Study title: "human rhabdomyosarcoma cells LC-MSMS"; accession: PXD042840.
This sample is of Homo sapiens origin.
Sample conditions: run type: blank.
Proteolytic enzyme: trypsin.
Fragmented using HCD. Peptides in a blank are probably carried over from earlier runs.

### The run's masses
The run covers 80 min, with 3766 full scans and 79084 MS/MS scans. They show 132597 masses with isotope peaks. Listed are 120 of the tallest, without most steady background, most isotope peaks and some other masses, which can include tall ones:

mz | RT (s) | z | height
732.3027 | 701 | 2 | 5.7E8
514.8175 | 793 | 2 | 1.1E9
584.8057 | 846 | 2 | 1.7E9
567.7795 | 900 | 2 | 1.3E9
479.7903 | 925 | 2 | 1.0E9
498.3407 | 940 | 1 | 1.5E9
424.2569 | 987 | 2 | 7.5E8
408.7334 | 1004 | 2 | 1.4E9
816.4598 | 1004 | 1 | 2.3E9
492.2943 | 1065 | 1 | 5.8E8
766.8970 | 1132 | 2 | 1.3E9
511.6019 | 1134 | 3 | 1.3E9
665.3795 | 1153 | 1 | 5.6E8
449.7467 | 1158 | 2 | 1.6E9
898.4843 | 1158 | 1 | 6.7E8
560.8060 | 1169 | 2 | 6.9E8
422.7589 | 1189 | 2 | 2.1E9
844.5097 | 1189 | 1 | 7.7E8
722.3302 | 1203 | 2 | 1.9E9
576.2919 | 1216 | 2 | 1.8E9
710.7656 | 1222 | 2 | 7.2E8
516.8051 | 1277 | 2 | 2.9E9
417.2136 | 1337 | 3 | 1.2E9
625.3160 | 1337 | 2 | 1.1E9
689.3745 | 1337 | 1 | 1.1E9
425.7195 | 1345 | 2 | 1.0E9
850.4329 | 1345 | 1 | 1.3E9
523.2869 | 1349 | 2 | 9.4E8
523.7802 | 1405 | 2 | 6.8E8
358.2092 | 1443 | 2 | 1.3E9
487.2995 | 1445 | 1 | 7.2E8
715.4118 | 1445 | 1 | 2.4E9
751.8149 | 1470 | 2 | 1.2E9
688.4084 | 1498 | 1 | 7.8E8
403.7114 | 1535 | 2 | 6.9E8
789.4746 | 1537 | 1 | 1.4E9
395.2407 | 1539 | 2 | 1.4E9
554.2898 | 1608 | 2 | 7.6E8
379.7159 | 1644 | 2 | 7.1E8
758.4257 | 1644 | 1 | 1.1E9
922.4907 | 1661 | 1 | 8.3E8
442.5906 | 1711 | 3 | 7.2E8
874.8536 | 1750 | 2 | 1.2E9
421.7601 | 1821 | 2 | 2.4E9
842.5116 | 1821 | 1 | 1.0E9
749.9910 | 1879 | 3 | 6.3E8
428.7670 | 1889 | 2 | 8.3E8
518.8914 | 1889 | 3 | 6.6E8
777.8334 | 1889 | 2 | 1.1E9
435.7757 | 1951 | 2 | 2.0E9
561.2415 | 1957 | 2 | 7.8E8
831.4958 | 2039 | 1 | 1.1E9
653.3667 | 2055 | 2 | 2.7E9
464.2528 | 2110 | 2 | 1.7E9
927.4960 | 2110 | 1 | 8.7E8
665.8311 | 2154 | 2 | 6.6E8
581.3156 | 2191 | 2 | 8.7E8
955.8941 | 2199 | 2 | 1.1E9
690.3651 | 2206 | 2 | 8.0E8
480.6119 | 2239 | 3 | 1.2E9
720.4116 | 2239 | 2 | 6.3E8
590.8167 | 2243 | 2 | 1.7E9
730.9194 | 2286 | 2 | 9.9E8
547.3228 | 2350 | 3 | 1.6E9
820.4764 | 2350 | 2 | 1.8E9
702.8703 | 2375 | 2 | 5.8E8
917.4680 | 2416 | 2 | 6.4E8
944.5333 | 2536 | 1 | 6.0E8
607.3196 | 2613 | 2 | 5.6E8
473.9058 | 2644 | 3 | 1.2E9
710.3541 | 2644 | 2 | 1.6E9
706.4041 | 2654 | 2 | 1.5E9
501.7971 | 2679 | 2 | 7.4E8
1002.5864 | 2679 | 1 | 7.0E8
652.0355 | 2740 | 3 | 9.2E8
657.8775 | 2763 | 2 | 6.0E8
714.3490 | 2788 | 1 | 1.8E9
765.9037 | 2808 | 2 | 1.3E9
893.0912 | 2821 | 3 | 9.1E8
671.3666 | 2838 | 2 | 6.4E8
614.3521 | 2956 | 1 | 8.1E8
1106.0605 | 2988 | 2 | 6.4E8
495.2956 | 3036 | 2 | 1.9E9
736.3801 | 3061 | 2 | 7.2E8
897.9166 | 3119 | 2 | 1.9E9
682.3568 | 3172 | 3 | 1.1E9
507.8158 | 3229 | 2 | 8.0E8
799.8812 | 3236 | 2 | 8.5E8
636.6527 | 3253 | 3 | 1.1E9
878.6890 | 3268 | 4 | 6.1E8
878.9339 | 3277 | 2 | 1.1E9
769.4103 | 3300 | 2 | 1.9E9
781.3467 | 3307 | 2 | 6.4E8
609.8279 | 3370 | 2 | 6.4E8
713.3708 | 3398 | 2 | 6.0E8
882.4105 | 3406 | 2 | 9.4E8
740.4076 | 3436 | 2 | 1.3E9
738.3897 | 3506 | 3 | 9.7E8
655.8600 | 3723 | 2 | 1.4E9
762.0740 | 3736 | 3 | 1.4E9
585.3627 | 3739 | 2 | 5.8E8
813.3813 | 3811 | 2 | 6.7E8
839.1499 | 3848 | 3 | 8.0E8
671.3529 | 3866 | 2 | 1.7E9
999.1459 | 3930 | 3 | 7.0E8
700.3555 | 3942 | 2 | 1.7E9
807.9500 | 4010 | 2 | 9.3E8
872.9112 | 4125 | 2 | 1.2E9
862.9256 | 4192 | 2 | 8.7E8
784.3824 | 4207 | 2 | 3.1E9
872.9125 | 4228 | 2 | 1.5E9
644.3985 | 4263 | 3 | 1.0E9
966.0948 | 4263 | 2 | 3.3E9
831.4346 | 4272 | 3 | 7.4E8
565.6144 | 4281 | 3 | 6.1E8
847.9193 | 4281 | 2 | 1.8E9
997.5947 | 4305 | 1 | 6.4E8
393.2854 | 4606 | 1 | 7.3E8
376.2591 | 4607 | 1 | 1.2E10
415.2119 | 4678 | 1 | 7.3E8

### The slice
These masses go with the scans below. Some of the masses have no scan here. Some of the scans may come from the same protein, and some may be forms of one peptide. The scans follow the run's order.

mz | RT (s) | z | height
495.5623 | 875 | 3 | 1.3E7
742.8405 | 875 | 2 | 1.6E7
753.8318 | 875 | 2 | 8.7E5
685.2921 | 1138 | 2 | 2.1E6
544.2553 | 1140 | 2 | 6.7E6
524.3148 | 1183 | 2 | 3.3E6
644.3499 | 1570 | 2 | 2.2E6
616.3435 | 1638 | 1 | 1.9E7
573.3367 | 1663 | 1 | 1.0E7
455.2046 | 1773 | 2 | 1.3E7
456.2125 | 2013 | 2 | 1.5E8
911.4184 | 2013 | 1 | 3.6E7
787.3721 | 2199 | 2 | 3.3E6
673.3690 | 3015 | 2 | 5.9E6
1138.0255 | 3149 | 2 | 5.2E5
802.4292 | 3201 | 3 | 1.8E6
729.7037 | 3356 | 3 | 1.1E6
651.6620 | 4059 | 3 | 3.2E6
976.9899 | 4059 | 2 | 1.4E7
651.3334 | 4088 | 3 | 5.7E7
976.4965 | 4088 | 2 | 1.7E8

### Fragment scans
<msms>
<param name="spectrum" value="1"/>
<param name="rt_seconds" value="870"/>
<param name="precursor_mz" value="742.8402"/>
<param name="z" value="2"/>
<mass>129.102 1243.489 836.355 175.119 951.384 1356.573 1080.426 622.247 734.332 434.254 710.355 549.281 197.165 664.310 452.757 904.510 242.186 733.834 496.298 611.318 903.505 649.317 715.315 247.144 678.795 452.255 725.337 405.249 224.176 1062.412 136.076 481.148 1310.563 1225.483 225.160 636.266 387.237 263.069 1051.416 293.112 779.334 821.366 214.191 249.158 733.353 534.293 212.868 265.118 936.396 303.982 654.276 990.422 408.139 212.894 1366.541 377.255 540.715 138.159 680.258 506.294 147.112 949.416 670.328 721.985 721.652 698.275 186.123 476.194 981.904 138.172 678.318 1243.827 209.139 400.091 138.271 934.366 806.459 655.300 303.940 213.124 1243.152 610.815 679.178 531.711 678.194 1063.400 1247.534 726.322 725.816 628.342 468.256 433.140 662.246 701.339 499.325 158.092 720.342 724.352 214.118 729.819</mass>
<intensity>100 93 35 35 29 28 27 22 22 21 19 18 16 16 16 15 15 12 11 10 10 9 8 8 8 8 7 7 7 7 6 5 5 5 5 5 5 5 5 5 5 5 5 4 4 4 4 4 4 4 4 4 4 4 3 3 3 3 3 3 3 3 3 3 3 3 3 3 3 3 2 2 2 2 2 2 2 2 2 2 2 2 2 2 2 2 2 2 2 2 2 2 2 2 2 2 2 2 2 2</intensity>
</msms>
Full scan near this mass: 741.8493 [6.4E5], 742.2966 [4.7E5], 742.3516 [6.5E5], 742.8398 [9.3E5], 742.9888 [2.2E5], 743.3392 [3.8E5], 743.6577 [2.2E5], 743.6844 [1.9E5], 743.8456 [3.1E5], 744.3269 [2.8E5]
Likeliest peptide: KIYEDGDDDMKR (secure, 99%)
Marked peaks:
m/z 136.076: imm. Y
m/z 158.092: y1-NH3
m/z 175.119: y1
m/z 214.191: a2
m/z 224.176: b2-H2O
m/z 225.160: b2-NH3
m/z 242.186: b2
m/z 265.118: internal YE-CO
m/z 293.112: internal YE
m/z 377.255: a3
m/z 387.237: b3-H2O
m/z 405.249: b3
m/z 408.139: internal YED
m/z 434.254: y3
m/z 476.194: y8^2
m/z 506.294: a4
m/z 531.711: y9-H2O^2
m/z 534.293: b4
m/z 540.715: y9^2
m/z 549.281: y4
m/z 622.247: y10^2
m/z 649.317: b5
m/z 664.310: y5
m/z 678.795: y11^2
m/z 733.834: parent-H2O^2
m/z 779.334: y6
m/z 821.366: b7
m/z 836.355: y7
m/z 936.396: b8
m/z 951.384: y8
m/z 1051.416: b9
m/z 1062.412: y9-H2O
m/z 1063.400: y9-NH3
m/z 1080.426: y9
m/z 1225.483: y10-H2O
m/z 1243.489: y10
m/z 1310.563: b11
m/z 1356.573: y11

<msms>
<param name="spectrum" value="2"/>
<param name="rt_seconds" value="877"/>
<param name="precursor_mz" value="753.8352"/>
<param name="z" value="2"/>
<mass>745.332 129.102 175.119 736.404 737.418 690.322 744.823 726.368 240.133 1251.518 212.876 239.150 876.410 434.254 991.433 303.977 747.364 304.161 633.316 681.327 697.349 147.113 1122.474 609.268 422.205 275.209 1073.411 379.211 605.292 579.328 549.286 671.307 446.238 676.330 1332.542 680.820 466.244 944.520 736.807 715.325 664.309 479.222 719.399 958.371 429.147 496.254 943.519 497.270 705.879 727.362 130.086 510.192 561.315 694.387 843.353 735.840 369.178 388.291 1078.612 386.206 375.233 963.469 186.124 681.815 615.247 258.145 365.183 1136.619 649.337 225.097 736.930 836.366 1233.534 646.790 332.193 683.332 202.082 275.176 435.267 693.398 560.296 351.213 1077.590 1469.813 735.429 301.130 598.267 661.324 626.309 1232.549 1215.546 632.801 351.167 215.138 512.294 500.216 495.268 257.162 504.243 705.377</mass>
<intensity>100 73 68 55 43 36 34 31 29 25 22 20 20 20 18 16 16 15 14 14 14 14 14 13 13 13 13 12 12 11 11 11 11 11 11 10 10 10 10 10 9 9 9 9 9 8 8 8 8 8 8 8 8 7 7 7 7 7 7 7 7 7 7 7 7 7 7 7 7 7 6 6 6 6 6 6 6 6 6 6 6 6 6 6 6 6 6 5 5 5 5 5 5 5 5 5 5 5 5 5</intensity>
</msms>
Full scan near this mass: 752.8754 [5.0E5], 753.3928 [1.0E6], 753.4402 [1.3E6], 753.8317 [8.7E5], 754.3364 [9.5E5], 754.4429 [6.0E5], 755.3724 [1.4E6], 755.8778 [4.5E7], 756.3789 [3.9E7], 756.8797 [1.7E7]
Likeliest peptide: KIYEDGDDDMKR, carrying a sodium ion in place of a proton (+21.982 Da) at an undetermined site (outside chance, 30%)
Marked peaks:
m/z 175.119: y1
m/z 434.254: y3
m/z 549.286: y4
m/z 664.309: y5
m/z 671.307: b5
m/z 744.823: parent-H2O^2
m/z 836.366: y7
m/z 843.353: b7
m/z 958.371: b8
m/z 1073.411: b9
m/z 1332.542: b11

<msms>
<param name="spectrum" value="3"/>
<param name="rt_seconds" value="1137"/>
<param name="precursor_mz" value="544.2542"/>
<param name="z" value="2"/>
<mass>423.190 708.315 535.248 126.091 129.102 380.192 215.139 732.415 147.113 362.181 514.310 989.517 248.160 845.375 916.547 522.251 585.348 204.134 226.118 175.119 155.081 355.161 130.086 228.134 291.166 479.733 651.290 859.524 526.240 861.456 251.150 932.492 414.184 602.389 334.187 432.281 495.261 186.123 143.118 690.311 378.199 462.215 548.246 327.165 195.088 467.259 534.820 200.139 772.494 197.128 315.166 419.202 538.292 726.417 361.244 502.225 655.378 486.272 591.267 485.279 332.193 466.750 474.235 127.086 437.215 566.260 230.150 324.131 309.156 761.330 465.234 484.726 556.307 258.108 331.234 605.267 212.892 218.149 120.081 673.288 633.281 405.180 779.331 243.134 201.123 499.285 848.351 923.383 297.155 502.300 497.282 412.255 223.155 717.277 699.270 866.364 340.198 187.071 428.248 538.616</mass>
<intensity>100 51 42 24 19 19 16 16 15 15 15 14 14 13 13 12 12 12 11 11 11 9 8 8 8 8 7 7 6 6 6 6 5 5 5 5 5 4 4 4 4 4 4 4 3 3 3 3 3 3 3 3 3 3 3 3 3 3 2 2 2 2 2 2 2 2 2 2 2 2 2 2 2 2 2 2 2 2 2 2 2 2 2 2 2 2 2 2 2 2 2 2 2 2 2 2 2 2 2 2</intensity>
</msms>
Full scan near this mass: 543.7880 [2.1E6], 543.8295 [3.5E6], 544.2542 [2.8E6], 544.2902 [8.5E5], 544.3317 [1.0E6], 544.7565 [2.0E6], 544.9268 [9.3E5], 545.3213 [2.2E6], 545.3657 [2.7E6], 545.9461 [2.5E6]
Likeliest peptide: ELHGEGSSSGK (secure, 99%)
Marked peaks:
m/z 129.102: y1-H2O
m/z 130.086: y1-NH3
m/z 147.113: y1
m/z 186.123: y2-H2O
m/z 187.071: internal GE
m/z 195.088: internal HG
m/z 204.134: y2
m/z 215.139: a2
m/z 223.155: internal LH-CO
m/z 243.134: b2
m/z 251.150: internal LH
m/z 291.166: y3
m/z 324.131: internal HGE
m/z 362.181: b3-H2O
m/z 378.199: y4
m/z 380.192: b3
m/z 414.184: y9-H2O^2
m/z 419.202: b4-H2O
m/z 423.190: y9^2
m/z 437.215: b4
m/z 465.234: y5
m/z 479.733: y10^2
m/z 522.251: y6
m/z 535.248: parent-H2O^2
m/z 548.246: b5-H2O
m/z 566.260: b5
m/z 605.267: b6-H2O
m/z 633.281: y7-H2O
m/z 651.290: y7
m/z 690.311: y8-H2O
m/z 708.315: y8
m/z 779.331: b8-H2O
m/z 845.375: y9
m/z 866.364: b9-H2O
m/z 923.383: b10-H2O

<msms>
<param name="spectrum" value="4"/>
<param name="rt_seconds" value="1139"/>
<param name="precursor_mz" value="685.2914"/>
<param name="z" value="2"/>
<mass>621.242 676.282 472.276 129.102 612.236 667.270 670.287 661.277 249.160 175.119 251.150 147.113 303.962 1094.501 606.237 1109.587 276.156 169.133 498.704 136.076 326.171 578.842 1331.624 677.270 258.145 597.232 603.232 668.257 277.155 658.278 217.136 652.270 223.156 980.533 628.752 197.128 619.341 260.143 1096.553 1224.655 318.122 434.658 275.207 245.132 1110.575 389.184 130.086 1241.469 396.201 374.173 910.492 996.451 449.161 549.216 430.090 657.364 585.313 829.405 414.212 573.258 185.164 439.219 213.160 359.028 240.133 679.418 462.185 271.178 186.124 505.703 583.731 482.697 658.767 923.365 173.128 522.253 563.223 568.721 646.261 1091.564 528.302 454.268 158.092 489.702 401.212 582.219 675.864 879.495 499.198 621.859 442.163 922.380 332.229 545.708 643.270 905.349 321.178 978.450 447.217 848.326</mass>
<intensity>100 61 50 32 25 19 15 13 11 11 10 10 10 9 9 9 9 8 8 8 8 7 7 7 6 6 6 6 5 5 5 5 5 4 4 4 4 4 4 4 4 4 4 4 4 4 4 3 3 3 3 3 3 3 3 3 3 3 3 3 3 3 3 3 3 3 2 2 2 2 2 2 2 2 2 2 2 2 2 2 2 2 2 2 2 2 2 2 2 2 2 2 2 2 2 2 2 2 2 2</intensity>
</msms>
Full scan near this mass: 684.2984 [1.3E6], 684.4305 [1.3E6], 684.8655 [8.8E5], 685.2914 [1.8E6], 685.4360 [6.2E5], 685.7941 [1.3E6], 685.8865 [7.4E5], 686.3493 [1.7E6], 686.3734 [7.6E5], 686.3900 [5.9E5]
Relative to scan 3, the neutral mass is about 282.07 Da heavier. Shared peaks include scan 3's y1 and y6. Shifted by that mass: that scan's b5 to 848.326 (b7 here).
Likeliest peptide: LMELHGEGSSSGK with a calcium ion in place of two protons (+37.947 Da); the site is not settled (favoured, 75%)
Marked peaks:
m/z 129.102: y1-H2O
m/z 130.086: y1-NH3
m/z 147.113: y1
m/z 186.124: y2-H2O
m/z 217.136: a2
m/z 245.132: b2
m/z 374.173: b3
m/z 442.163: y9^2
m/z 447.217: y5-H2O
m/z 489.702: y10-H2O^2
m/z 498.704: y10^2
m/z 522.253: y6
m/z 563.223: y11^2
m/z 583.731: b11^2
m/z 603.232: b12-H2O^2
m/z 612.236: b12^2
m/z 628.752: y12^2
m/z 676.282: parent-H2O^2
m/z 848.326: b7
m/z 905.349: b8

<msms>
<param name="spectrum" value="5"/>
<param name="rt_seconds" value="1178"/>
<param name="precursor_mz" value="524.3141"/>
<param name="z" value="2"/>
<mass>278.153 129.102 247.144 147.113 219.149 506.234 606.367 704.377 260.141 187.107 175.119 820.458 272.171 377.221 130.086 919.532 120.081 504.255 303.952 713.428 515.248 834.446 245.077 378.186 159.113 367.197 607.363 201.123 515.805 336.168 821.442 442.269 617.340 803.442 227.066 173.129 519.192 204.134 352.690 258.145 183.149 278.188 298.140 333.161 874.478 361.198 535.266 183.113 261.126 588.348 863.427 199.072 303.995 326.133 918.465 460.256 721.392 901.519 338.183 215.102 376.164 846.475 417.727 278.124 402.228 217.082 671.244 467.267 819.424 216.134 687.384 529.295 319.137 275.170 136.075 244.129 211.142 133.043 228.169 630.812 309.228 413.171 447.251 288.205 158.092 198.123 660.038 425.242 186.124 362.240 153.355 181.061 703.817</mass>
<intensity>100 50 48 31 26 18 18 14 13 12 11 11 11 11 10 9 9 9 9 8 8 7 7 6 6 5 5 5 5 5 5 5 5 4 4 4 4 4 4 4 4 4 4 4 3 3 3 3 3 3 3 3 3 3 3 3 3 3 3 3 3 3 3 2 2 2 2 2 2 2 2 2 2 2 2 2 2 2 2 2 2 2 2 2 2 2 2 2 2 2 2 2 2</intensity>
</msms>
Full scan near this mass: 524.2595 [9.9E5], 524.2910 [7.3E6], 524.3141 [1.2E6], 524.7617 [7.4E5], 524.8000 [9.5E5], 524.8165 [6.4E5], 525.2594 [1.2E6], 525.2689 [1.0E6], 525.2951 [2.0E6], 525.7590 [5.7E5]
Likeliest peptide: KVVDPFSKK (secure, 99%)
Marked peaks:
m/z 120.081: imm. F
m/z 129.102: y1-H2O
m/z 130.086: y1-NH3
m/z 147.113: y1
m/z 211.142: b2-NH3
m/z 228.169: b2
m/z 309.228: b3-H2O
m/z 352.690: y6-NH3^2
m/z 361.198: y6^2
m/z 362.240: y3
m/z 425.242: b4-NH3
m/z 442.269: b4
m/z 515.805: parent-NH3^2
m/z 588.348: y5-H2O
m/z 606.367: y5
m/z 721.392: y6
m/z 803.442: y7-NH3
m/z 820.458: y7
m/z 901.519: b8
m/z 919.532: y8

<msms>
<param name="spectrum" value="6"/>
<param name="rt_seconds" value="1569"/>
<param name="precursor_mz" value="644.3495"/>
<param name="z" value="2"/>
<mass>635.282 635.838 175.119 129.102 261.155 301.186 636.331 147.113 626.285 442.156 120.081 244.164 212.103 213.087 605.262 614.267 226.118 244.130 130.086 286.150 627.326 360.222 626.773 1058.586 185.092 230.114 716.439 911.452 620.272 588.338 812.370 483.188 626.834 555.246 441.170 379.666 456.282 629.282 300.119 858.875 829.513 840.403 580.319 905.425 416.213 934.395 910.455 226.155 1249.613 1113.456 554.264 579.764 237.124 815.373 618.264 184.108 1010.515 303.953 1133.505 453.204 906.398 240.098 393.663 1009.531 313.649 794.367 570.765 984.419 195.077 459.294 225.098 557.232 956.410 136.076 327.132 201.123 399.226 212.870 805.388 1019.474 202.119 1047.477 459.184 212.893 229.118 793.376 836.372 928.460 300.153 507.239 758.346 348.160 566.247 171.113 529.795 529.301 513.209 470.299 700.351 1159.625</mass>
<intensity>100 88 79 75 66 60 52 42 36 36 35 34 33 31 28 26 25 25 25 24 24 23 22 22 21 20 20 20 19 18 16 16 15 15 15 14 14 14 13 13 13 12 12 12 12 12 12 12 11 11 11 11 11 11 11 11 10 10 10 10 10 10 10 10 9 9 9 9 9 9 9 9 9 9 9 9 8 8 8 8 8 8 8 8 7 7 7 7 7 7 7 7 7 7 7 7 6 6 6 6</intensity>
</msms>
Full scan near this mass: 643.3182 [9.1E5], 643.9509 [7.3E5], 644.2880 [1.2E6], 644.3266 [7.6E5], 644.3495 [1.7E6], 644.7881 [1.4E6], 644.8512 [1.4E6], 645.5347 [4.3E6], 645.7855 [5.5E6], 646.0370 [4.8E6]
Likeliest peptide: QTNDLKEVVNK (secure, 99%)
Marked peaks:
m/z 129.102: y1-H2O
m/z 130.086: y1-NH3
m/z 147.113: y1
m/z 202.119: a2
m/z 212.103: b2-H2O
m/z 213.087: b2-NH3
m/z 230.114: b2
m/z 244.130: y2-NH3
m/z 261.155: y2
m/z 327.132: b3-NH3
m/z 360.222: y3
m/z 441.170: b4-H2O
m/z 442.156: b4-NH3
m/z 456.282: internal KEVV
m/z 459.184: b4
m/z 459.294: y4
m/z 470.299: internal LKEV
m/z 529.795: y9^2
m/z 554.264: b5-H2O
m/z 555.246: b5-NH3
m/z 580.319: y10^2
m/z 588.338: y5
m/z 635.838: parent-NH3^2
m/z 700.351: b6
m/z 716.439: y6
m/z 812.370: b7-NH3
m/z 829.513: y7
m/z 910.455: b8-H2O
m/z 911.452: b8-NH3
m/z 928.460: b8
m/z 1009.531: b9-H2O
m/z 1010.515: b9-NH3
m/z 1058.586: y9
m/z 1159.625: y10

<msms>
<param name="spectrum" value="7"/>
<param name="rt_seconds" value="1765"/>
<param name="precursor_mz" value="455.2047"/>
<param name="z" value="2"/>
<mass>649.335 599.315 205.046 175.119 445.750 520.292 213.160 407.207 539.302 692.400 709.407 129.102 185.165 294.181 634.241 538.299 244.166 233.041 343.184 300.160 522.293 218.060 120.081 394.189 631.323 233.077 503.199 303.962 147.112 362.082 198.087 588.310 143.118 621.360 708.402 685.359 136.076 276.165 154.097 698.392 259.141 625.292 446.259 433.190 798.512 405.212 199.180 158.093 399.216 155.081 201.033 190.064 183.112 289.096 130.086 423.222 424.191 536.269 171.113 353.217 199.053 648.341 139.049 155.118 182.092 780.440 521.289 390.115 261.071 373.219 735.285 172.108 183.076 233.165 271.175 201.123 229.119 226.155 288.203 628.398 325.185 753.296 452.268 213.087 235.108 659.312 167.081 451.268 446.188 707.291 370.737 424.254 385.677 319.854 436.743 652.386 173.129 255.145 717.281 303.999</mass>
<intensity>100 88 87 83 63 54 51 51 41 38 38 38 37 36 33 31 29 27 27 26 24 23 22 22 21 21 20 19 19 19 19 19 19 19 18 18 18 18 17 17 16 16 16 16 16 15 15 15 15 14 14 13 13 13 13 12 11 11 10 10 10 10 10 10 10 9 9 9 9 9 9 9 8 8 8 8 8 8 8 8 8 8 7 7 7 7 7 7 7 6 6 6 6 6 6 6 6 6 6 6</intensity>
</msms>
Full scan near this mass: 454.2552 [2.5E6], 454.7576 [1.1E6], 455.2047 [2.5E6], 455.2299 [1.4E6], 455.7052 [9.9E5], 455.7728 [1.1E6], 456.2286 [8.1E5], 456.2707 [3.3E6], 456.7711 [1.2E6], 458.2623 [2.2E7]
Likeliest peptide: no confident match

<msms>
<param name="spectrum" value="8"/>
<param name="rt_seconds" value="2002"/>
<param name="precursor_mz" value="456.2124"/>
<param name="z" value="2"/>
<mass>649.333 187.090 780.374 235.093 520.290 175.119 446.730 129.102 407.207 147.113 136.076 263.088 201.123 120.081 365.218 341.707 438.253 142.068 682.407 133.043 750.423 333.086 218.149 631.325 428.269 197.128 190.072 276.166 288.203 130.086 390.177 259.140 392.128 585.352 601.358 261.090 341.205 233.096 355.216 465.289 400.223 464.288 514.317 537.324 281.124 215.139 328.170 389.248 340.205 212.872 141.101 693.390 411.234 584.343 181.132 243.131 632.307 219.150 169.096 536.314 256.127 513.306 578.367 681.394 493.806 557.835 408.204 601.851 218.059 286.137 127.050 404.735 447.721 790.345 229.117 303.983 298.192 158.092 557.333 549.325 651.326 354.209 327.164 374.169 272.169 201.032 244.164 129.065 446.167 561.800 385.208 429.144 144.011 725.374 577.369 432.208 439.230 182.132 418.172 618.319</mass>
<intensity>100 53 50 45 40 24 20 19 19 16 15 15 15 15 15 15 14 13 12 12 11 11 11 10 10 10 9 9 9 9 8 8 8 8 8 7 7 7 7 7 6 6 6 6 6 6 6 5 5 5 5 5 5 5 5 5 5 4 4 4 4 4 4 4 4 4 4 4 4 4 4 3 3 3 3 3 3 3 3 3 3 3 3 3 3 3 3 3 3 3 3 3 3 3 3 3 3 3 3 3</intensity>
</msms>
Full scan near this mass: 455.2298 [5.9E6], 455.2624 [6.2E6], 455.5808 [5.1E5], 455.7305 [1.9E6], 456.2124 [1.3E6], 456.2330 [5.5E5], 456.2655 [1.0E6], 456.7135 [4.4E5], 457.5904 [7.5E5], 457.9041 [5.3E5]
Likeliest peptide: MMEIMTR (secure, 99%)
Marked peaks:
m/z 158.092: y1-NH3
m/z 175.119: y1
m/z 235.093: a2
m/z 259.140: y2-NH3
m/z 263.088: b2
m/z 276.166: y2
m/z 390.177: y3-NH3
m/z 392.128: b3
m/z 407.207: y3
m/z 520.290: y4
m/z 631.325: y5-H2O
m/z 632.307: y5-NH3
m/z 649.333: y5
m/z 780.374: y6
Likely co-fragmented peptide: C(cam)GDLVFAK (2+, m/z 455.23): y1 147.113, b2 218.059, y2 218.149, b3 333.086, y3 365.218, b4 446.167, y4 464.288, y5 577.369

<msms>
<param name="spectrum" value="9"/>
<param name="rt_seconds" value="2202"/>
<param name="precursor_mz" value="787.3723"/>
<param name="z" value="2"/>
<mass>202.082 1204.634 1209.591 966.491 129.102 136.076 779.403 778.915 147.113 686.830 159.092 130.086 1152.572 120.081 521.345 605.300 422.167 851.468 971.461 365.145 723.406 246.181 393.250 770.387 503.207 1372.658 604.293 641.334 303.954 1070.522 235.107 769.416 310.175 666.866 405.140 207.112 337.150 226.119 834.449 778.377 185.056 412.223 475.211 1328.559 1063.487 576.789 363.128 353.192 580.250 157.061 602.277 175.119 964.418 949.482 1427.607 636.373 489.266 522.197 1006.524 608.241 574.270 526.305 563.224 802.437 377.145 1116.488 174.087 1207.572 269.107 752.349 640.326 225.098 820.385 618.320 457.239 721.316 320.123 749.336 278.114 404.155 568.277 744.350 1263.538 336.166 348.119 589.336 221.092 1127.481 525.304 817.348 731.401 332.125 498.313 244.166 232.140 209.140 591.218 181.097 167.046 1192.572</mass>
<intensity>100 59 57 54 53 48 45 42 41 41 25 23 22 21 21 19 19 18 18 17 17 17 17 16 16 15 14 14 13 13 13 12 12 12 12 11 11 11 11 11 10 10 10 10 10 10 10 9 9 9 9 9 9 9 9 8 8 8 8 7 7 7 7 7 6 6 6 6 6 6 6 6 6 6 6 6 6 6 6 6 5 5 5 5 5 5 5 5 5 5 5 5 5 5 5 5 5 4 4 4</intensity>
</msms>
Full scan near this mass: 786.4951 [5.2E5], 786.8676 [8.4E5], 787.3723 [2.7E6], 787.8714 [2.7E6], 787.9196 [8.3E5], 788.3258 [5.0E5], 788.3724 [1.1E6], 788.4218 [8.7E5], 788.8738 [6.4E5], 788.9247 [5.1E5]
Likeliest peptide: SNYGWDQSDKFVK (secure, 99%)
Marked peaks:
m/z 120.081: imm. F
m/z 129.102: y1-H2O
m/z 130.086: y1-NH3
m/z 136.076: imm. Y
m/z 147.113: y1
m/z 159.092: imm. W
m/z 174.087: a2
m/z 185.056: b2-NH3
m/z 202.082: b2
m/z 221.092: internal YG
m/z 246.181: y2
m/z 278.114: internal NY
m/z 337.150: a3
m/z 348.119: b3-NH3
m/z 365.145: b3
m/z 393.250: y3
m/z 404.155: b4-H2O
m/z 405.140: b4-NH3
m/z 422.167: b4
m/z 521.345: y4
m/z 522.197: internal YGWD
m/z 568.277: y9-NH3^2
m/z 576.789: y9^2
m/z 580.250: a5
m/z 591.218: b5-NH3
m/z 605.300: y10^2
m/z 608.241: b5
m/z 636.373: y5
m/z 686.830: y11^2
m/z 723.406: y6
m/z 851.468: y7
m/z 966.491: y8
m/z 1152.572: y9
m/z 1192.572: y10-NH3
m/z 1209.591: y10
m/z 1328.559: b11
m/z 1372.658: y11

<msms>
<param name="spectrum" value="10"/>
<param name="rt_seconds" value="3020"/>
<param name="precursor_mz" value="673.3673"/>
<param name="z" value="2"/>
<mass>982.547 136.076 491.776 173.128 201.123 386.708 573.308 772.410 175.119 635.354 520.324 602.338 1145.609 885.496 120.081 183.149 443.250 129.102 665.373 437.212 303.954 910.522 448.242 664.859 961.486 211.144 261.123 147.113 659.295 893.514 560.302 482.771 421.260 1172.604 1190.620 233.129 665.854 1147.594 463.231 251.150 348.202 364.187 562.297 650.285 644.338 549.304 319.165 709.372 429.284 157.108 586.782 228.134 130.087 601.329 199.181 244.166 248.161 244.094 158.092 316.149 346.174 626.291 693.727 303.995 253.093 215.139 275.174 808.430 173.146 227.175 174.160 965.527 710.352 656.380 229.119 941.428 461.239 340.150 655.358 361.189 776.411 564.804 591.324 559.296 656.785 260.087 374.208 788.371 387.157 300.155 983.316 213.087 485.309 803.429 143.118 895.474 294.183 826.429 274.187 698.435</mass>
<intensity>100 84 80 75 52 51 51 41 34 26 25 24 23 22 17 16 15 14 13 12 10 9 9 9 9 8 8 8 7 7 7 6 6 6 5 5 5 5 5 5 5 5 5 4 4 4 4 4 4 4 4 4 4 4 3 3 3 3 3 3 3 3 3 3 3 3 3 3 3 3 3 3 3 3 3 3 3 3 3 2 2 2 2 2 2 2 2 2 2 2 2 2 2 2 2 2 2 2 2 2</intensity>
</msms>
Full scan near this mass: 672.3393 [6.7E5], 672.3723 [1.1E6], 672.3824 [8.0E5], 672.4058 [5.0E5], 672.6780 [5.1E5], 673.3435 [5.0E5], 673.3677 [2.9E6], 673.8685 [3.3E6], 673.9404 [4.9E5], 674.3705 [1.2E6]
Likeliest peptide: SIYPLHDVFVR (secure, 99%)
Marked peaks:
m/z 120.081: imm. F
m/z 136.076: imm. Y
m/z 157.108: y1-H2O
m/z 158.092: y1-NH3
m/z 173.128: a2
m/z 175.119: y1
m/z 183.149: internal PL-CO
m/z 201.123: b2
m/z 211.144: internal PL
m/z 233.129: internal YP-CO
m/z 251.150: internal LH
m/z 253.093: internal HD
m/z 261.123: internal YP
m/z 274.187: y2
m/z 346.174: b3-H2O
m/z 348.202: internal PLH
m/z 364.187: b3
m/z 374.208: internal IYP
m/z 386.708: y6^2
m/z 421.260: y3
m/z 443.250: y7^2
m/z 461.239: b4
m/z 463.231: internal PLHD
m/z 482.771: y8-H2O^2
m/z 491.776: y8^2
m/z 520.324: y4
m/z 562.297: internal PLHDV
m/z 573.308: y9^2
m/z 635.354: y5
m/z 664.859: parent-NH3^2
m/z 709.372: internal PLHDVF
m/z 772.410: y6
m/z 885.496: y7
m/z 965.527: y8-NH3
m/z 982.547: y8
m/z 1145.609: y9

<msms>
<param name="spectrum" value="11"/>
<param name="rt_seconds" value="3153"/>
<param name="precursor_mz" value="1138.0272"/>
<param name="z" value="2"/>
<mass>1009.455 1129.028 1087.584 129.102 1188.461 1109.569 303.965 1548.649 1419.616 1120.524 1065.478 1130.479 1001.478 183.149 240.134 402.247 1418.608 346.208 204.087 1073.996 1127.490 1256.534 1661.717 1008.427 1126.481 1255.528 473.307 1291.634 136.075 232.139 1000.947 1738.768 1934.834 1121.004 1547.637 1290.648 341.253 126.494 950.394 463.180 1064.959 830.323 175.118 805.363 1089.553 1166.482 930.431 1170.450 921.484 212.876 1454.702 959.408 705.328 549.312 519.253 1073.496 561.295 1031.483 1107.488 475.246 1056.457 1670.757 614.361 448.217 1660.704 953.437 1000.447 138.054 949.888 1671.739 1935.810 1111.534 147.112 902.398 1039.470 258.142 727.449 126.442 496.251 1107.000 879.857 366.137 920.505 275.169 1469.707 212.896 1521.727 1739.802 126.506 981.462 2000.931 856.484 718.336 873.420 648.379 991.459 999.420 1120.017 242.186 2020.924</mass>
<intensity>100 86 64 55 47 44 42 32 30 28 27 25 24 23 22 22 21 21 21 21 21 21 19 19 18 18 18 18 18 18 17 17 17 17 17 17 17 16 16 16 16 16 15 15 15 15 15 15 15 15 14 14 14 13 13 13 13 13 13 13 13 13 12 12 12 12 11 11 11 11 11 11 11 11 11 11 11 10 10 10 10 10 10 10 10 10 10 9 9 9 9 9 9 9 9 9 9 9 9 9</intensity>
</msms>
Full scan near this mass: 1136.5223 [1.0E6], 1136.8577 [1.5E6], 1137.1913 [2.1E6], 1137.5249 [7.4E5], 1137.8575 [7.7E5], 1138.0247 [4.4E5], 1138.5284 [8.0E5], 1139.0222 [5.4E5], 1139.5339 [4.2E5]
Likeliest peptide: EKPSYDTETDPSEGLMNVLK with a sodium ion in place of a proton (+21.982 Da) (unlocalised) (uncertain, 40%)
Marked peaks:
m/z 129.102: y1-H2O
m/z 136.075: imm. Y
m/z 147.112: y1
m/z 240.134: b2-H2O
m/z 242.186: y2-H2O
m/z 258.142: b2
m/z 341.253: y3-H2O
m/z 463.180: internal PSYD
m/z 473.307: y4
m/z 949.888: b17-H2O^2
m/z 950.394: b8
m/z 999.420: b18-H2O^2
m/z 1000.447: y18-H2O^2
m/z 1000.947: y18-NH3^2
m/z 1008.427: b18^2
m/z 1009.455: y18^2
m/z 1056.457: b19-NH3^2
m/z 1064.959: b19^2
m/z 1073.496: y19^2
m/z 1073.996: y19^2 13C
m/z 1087.584: y10
m/z 1129.028: parent-H2O^2
m/z 1170.450: b10-H2O
m/z 1188.461: b10
m/z 1454.702: y13
m/z 1670.757: y15

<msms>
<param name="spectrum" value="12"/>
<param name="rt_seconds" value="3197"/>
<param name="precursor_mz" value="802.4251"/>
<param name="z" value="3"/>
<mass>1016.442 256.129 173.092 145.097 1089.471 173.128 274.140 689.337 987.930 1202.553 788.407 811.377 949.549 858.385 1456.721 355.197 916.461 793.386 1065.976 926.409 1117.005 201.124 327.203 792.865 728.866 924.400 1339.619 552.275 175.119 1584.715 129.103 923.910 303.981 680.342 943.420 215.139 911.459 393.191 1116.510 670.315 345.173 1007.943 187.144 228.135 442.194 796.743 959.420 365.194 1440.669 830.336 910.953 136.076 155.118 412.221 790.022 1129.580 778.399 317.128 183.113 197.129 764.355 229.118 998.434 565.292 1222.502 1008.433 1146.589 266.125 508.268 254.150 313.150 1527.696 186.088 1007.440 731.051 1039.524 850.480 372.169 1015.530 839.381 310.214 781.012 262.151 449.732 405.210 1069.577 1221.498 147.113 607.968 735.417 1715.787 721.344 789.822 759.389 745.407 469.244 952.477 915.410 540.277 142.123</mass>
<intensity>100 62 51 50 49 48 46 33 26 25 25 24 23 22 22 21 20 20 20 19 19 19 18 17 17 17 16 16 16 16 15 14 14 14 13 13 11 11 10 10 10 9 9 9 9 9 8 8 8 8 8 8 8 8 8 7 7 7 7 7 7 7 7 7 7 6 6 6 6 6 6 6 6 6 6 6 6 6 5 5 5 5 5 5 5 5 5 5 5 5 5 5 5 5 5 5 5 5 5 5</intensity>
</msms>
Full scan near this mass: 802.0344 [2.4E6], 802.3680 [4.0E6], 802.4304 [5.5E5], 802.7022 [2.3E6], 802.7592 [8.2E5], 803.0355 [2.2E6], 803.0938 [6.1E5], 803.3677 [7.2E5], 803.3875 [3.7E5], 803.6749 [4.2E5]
Likeliest peptide: ITLTGVHQVPTENVQVHFTER (secure, 99%)
Marked peaks:
m/z 175.119: y1
m/z 187.144: a2
m/z 197.129: b2-H2O
m/z 215.139: b2
m/z 310.214: b3-H2O
m/z 327.203: internal VQV
m/z 345.173: y5^2
m/z 365.194: internal VHQ
m/z 405.210: y3
m/z 442.194: internal PTEN
m/z 449.732: y7-H2O^2
m/z 508.268: y8^2
m/z 552.275: y4
m/z 565.292: y9^2
m/z 680.342: y11^2
m/z 689.337: y5
m/z 728.866: y12^2
m/z 731.051: y19^3
m/z 745.407: b14^2
m/z 778.399: y13^2
m/z 788.407: y6
m/z 796.743: parent-NH3^3
m/z 850.480: b8
m/z 910.953: y15^2
m/z 911.459: y15^2 13C
m/z 916.461: y7
m/z 949.549: b9
m/z 1015.530: y8
m/z 1039.524: y18^2
m/z 1129.580: y9
m/z 1146.589: y20^2
m/z 1456.721: y12

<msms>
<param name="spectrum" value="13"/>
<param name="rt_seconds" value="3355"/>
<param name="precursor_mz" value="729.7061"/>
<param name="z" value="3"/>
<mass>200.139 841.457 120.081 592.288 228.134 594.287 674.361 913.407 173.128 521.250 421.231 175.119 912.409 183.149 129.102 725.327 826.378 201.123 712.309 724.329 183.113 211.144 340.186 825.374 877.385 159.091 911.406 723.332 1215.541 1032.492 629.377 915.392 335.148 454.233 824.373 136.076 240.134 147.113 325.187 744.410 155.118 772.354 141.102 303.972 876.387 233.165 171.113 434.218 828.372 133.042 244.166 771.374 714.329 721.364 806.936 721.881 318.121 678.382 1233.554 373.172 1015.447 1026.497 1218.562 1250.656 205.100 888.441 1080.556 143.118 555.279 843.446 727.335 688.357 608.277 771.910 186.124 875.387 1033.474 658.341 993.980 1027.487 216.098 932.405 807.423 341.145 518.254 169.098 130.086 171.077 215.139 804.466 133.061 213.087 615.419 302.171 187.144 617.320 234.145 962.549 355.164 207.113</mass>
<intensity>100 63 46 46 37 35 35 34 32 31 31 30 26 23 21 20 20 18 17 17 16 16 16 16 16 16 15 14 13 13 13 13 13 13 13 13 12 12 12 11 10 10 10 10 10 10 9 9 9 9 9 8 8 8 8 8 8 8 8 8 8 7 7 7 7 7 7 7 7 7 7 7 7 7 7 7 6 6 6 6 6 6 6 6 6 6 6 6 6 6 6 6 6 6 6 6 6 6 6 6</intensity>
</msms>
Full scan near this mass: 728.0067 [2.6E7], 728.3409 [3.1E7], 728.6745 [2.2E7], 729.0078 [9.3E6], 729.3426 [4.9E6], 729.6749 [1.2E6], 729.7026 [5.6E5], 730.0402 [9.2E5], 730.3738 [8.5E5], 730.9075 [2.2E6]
Likeliest peptide: SLTMSGHVGFESLPDQLVNR (probable, 90%)
Marked peaks:
m/z 120.081: imm. F
m/z 173.128: a2
m/z 175.119: y1
m/z 183.113: b2-H2O
m/z 201.123: b2
m/z 302.171: b3
m/z 341.145: internal PDQ
m/z 421.231: y7^2
m/z 454.233: internal LPDQ
m/z 608.277: b12-H2O^2
m/z 629.377: y5
m/z 714.329: b7
m/z 744.410: y6
m/z 841.457: y7
m/z 993.980: y18^2
m/z 1215.541: b12-H2O
m/z 1233.554: b12

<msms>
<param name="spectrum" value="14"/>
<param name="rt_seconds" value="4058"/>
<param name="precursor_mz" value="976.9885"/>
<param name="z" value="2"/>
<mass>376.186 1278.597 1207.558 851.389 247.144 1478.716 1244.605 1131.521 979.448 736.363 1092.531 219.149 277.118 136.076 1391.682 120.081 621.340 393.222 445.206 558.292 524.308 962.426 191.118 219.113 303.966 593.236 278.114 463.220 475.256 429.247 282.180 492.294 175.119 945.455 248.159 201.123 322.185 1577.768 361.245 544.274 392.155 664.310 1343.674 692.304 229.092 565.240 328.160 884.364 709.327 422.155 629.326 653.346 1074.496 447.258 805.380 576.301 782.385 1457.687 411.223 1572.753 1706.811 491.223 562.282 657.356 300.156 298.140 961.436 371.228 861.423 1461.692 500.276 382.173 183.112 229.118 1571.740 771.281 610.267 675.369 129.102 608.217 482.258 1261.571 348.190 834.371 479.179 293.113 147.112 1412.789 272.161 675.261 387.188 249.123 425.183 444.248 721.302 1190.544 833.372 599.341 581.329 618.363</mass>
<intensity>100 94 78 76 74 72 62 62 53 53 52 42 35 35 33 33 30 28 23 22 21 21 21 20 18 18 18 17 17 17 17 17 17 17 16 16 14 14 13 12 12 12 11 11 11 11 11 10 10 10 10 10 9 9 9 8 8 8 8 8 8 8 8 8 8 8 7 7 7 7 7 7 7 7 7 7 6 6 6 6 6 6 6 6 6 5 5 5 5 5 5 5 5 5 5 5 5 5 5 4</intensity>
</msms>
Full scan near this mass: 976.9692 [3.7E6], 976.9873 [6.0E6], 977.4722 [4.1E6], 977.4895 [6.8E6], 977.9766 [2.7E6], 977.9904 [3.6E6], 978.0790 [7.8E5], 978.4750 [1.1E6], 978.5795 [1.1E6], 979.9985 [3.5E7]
Likeliest peptide: VFEVSLADLQN(deam)DEVAFR (secure, 99%)
Marked peaks:
m/z 120.081: imm. F
m/z 175.119: y1
m/z 183.112: internal SL-H2O
m/z 191.118: internal AF-CO
m/z 201.123: internal SL
m/z 219.113: internal AF
m/z 219.149: a2
m/z 229.118: internal EV
m/z 247.144: b2
m/z 249.123: internal FE-CO
m/z 272.161: internal SLA
m/z 277.118: internal FE
m/z 300.156: internal LAD
m/z 322.185: y2
m/z 348.190: a3
m/z 371.228: internal VSLA
m/z 376.186: b3
m/z 387.188: internal SLAD
m/z 393.222: y3
m/z 447.258: a4
m/z 463.220: internal FEVS
m/z 475.256: b4
m/z 492.294: y4
m/z 544.274: b5-H2O
m/z 562.282: b5
m/z 621.340: y5
m/z 657.356: b6-H2O
m/z 675.369: b6
m/z 736.363: y6
m/z 833.372: y7-H2O
m/z 834.371: y7-NH3
m/z 851.389: y7
m/z 861.423: b8
m/z 961.436: y8-H2O
m/z 962.426: y8-NH3
m/z 979.448: y8
m/z 1092.531: y9
m/z 1190.544: y10-NH3
m/z 1207.558: y10
m/z 1261.571: y11-NH3
m/z 1278.597: y11
m/z 1391.682: y12
m/z 1461.692: b13
m/z 1478.716: y13
m/z 1577.768: y14
m/z 1706.811: y15

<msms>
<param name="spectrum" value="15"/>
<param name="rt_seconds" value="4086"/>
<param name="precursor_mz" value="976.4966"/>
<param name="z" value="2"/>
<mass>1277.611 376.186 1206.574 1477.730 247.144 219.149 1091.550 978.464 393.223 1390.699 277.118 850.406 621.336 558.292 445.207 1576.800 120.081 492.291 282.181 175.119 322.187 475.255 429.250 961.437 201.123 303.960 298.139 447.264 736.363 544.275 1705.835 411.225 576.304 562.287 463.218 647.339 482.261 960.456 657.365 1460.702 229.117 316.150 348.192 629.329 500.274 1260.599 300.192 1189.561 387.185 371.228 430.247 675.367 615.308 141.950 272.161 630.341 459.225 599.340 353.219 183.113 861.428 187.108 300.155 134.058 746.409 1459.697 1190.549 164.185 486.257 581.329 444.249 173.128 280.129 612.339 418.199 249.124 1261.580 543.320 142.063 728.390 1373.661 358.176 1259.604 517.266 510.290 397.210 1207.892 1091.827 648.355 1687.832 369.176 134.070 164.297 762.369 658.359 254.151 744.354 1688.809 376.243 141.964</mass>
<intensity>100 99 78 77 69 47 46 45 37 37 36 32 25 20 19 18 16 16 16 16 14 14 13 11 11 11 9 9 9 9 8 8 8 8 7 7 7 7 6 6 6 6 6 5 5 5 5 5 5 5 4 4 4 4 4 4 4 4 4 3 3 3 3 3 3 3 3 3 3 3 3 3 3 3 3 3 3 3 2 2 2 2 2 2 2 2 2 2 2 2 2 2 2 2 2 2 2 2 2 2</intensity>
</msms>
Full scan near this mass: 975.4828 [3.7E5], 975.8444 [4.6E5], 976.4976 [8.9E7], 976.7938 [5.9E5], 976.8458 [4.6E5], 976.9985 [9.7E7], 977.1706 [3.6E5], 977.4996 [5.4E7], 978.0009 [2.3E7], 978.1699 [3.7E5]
Compared with scan 14, the neutral mass is about 0.98 Da lighter. Recurring here: scan 14's b6, b8, y1, y2, y3, y4, y5 and y6. Moved by the same mass: that scan's b13 to 1460.702, y7 to 850.406, y8 to 978.464, y9 to 1091.550, y10 to 1206.574.
Likeliest peptide: VFEVSLADLQNDEVAFR (secure, 99%)
Marked peaks:
m/z 120.081: imm. F
m/z 173.128: internal SL-CO
m/z 175.119: y1
m/z 183.113: internal SL-H2O
m/z 187.108: internal VS
m/z 201.123: internal SL
m/z 219.149: a2
m/z 229.117: internal EV
m/z 247.144: b2
m/z 249.124: internal FE-CO
m/z 254.151: internal SLA-H2O
m/z 272.161: internal SLA
m/z 277.118: internal FE
m/z 282.181: internal VSL-H2O
m/z 298.139: internal EVS-H2O
m/z 300.155: internal LAD
m/z 300.192: internal VSL
m/z 316.150: internal EVS
m/z 322.187: y2
m/z 348.192: a3
m/z 358.176: b3-H2O
m/z 371.228: internal VSLA
m/z 376.186: b3
m/z 387.185: internal SLAD
m/z 393.223: y3
m/z 463.218: internal FEVS
m/z 475.255: b4
m/z 492.291: y4
m/z 544.275: b5-H2O
m/z 562.287: b5
m/z 621.336: y5
m/z 657.365: b6-H2O
m/z 675.367: b6
m/z 728.390: b7-H2O
m/z 736.363: y6
m/z 746.409: b7
m/z 850.406: y7
m/z 861.428: b8
m/z 960.456: y8-H2O
m/z 961.437: y8-NH3
m/z 978.464: y8
m/z 1091.550: y9
m/z 1206.574: y10
m/z 1259.604: y11-H2O
m/z 1277.611: y11
m/z 1373.661: y12-NH3
m/z 1390.699: y12
m/z 1460.702: b13
m/z 1477.730: y13
m/z 1576.800: y14
m/z 1687.832: y15-H2O
m/z 1688.809: y15-NH3
m/z 1705.835: y15

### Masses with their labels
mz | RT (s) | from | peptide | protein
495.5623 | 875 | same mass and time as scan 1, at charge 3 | KIYEDGDDDMKR | CACYBP
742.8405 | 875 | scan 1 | KIYEDGDDDMKR | CACYBP
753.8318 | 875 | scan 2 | KIYEDGDDDMKR plus a sodium ion in place of a proton (+21.982 Da), site not determined (only a guess) | CACYBP, if the peptide is right
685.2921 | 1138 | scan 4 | LMELHGEGSSSGK with a calcium ion in place of two protons (+37.947 Da) (unlocalised) (uncertain) | RPS3A, if the peptide is right
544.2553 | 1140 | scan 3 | ELHGEGSSSGK | RPS3A
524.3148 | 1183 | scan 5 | KVVDPFSKK | RPS3A
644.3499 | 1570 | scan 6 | QTNDLKEVVNK | RPS3A
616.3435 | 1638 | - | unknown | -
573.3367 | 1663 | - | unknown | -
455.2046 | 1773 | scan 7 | unknown | -
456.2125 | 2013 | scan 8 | MMEIMTR | RPS3A
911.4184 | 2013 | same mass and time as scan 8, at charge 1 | MMEIMTR | RPS3A
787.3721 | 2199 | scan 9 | SNYGWDQSDKFVK | CACYBP
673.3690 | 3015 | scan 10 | SIYPLHDVFVR | RPS3A
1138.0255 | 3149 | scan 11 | EKPSYDTETDPSEGLMNVLK with a sodium ion in place of a proton (+21.982 Da) (unlocalised) (only a guess) | CACYBP, if the peptide is right
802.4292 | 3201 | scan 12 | ITLTGVHQVPTENVQVHFTER | CACYBP
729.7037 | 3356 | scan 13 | SLTMSGHVGFESLPDQLVNR | SEPTIN10
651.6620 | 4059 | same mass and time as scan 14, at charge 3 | VFEVSLADLQN(deam)DEVAFR | RPS3A
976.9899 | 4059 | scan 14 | VFEVSLADLQN(deam)DEVAFR | RPS3A
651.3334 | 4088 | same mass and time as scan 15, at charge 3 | VFEVSLADLQNDEVAFR | RPS3A
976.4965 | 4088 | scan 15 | VFEVSLADLQNDEVAFR | RPS3A

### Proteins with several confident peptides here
- Scans 1, 9 and 12: 3 peptides of Calcyclin-binding protein (CACYBP, Q9HB71). These scans cover residues 76-88, 91-111 and 197-208 of its 228 residues. Scans 2 and 11 may belong here too.
- Scans 3, 5, 6, 8, 10, 14 and 15: 6 peptides of Small ribosomal subunit protein eS1 (RPS3A, P61247). These scans cover residues 20-28, 66-82, 168-174, 177-187, 203-213 and 230-240 of its 264 residues. Scan 4 may belong here too.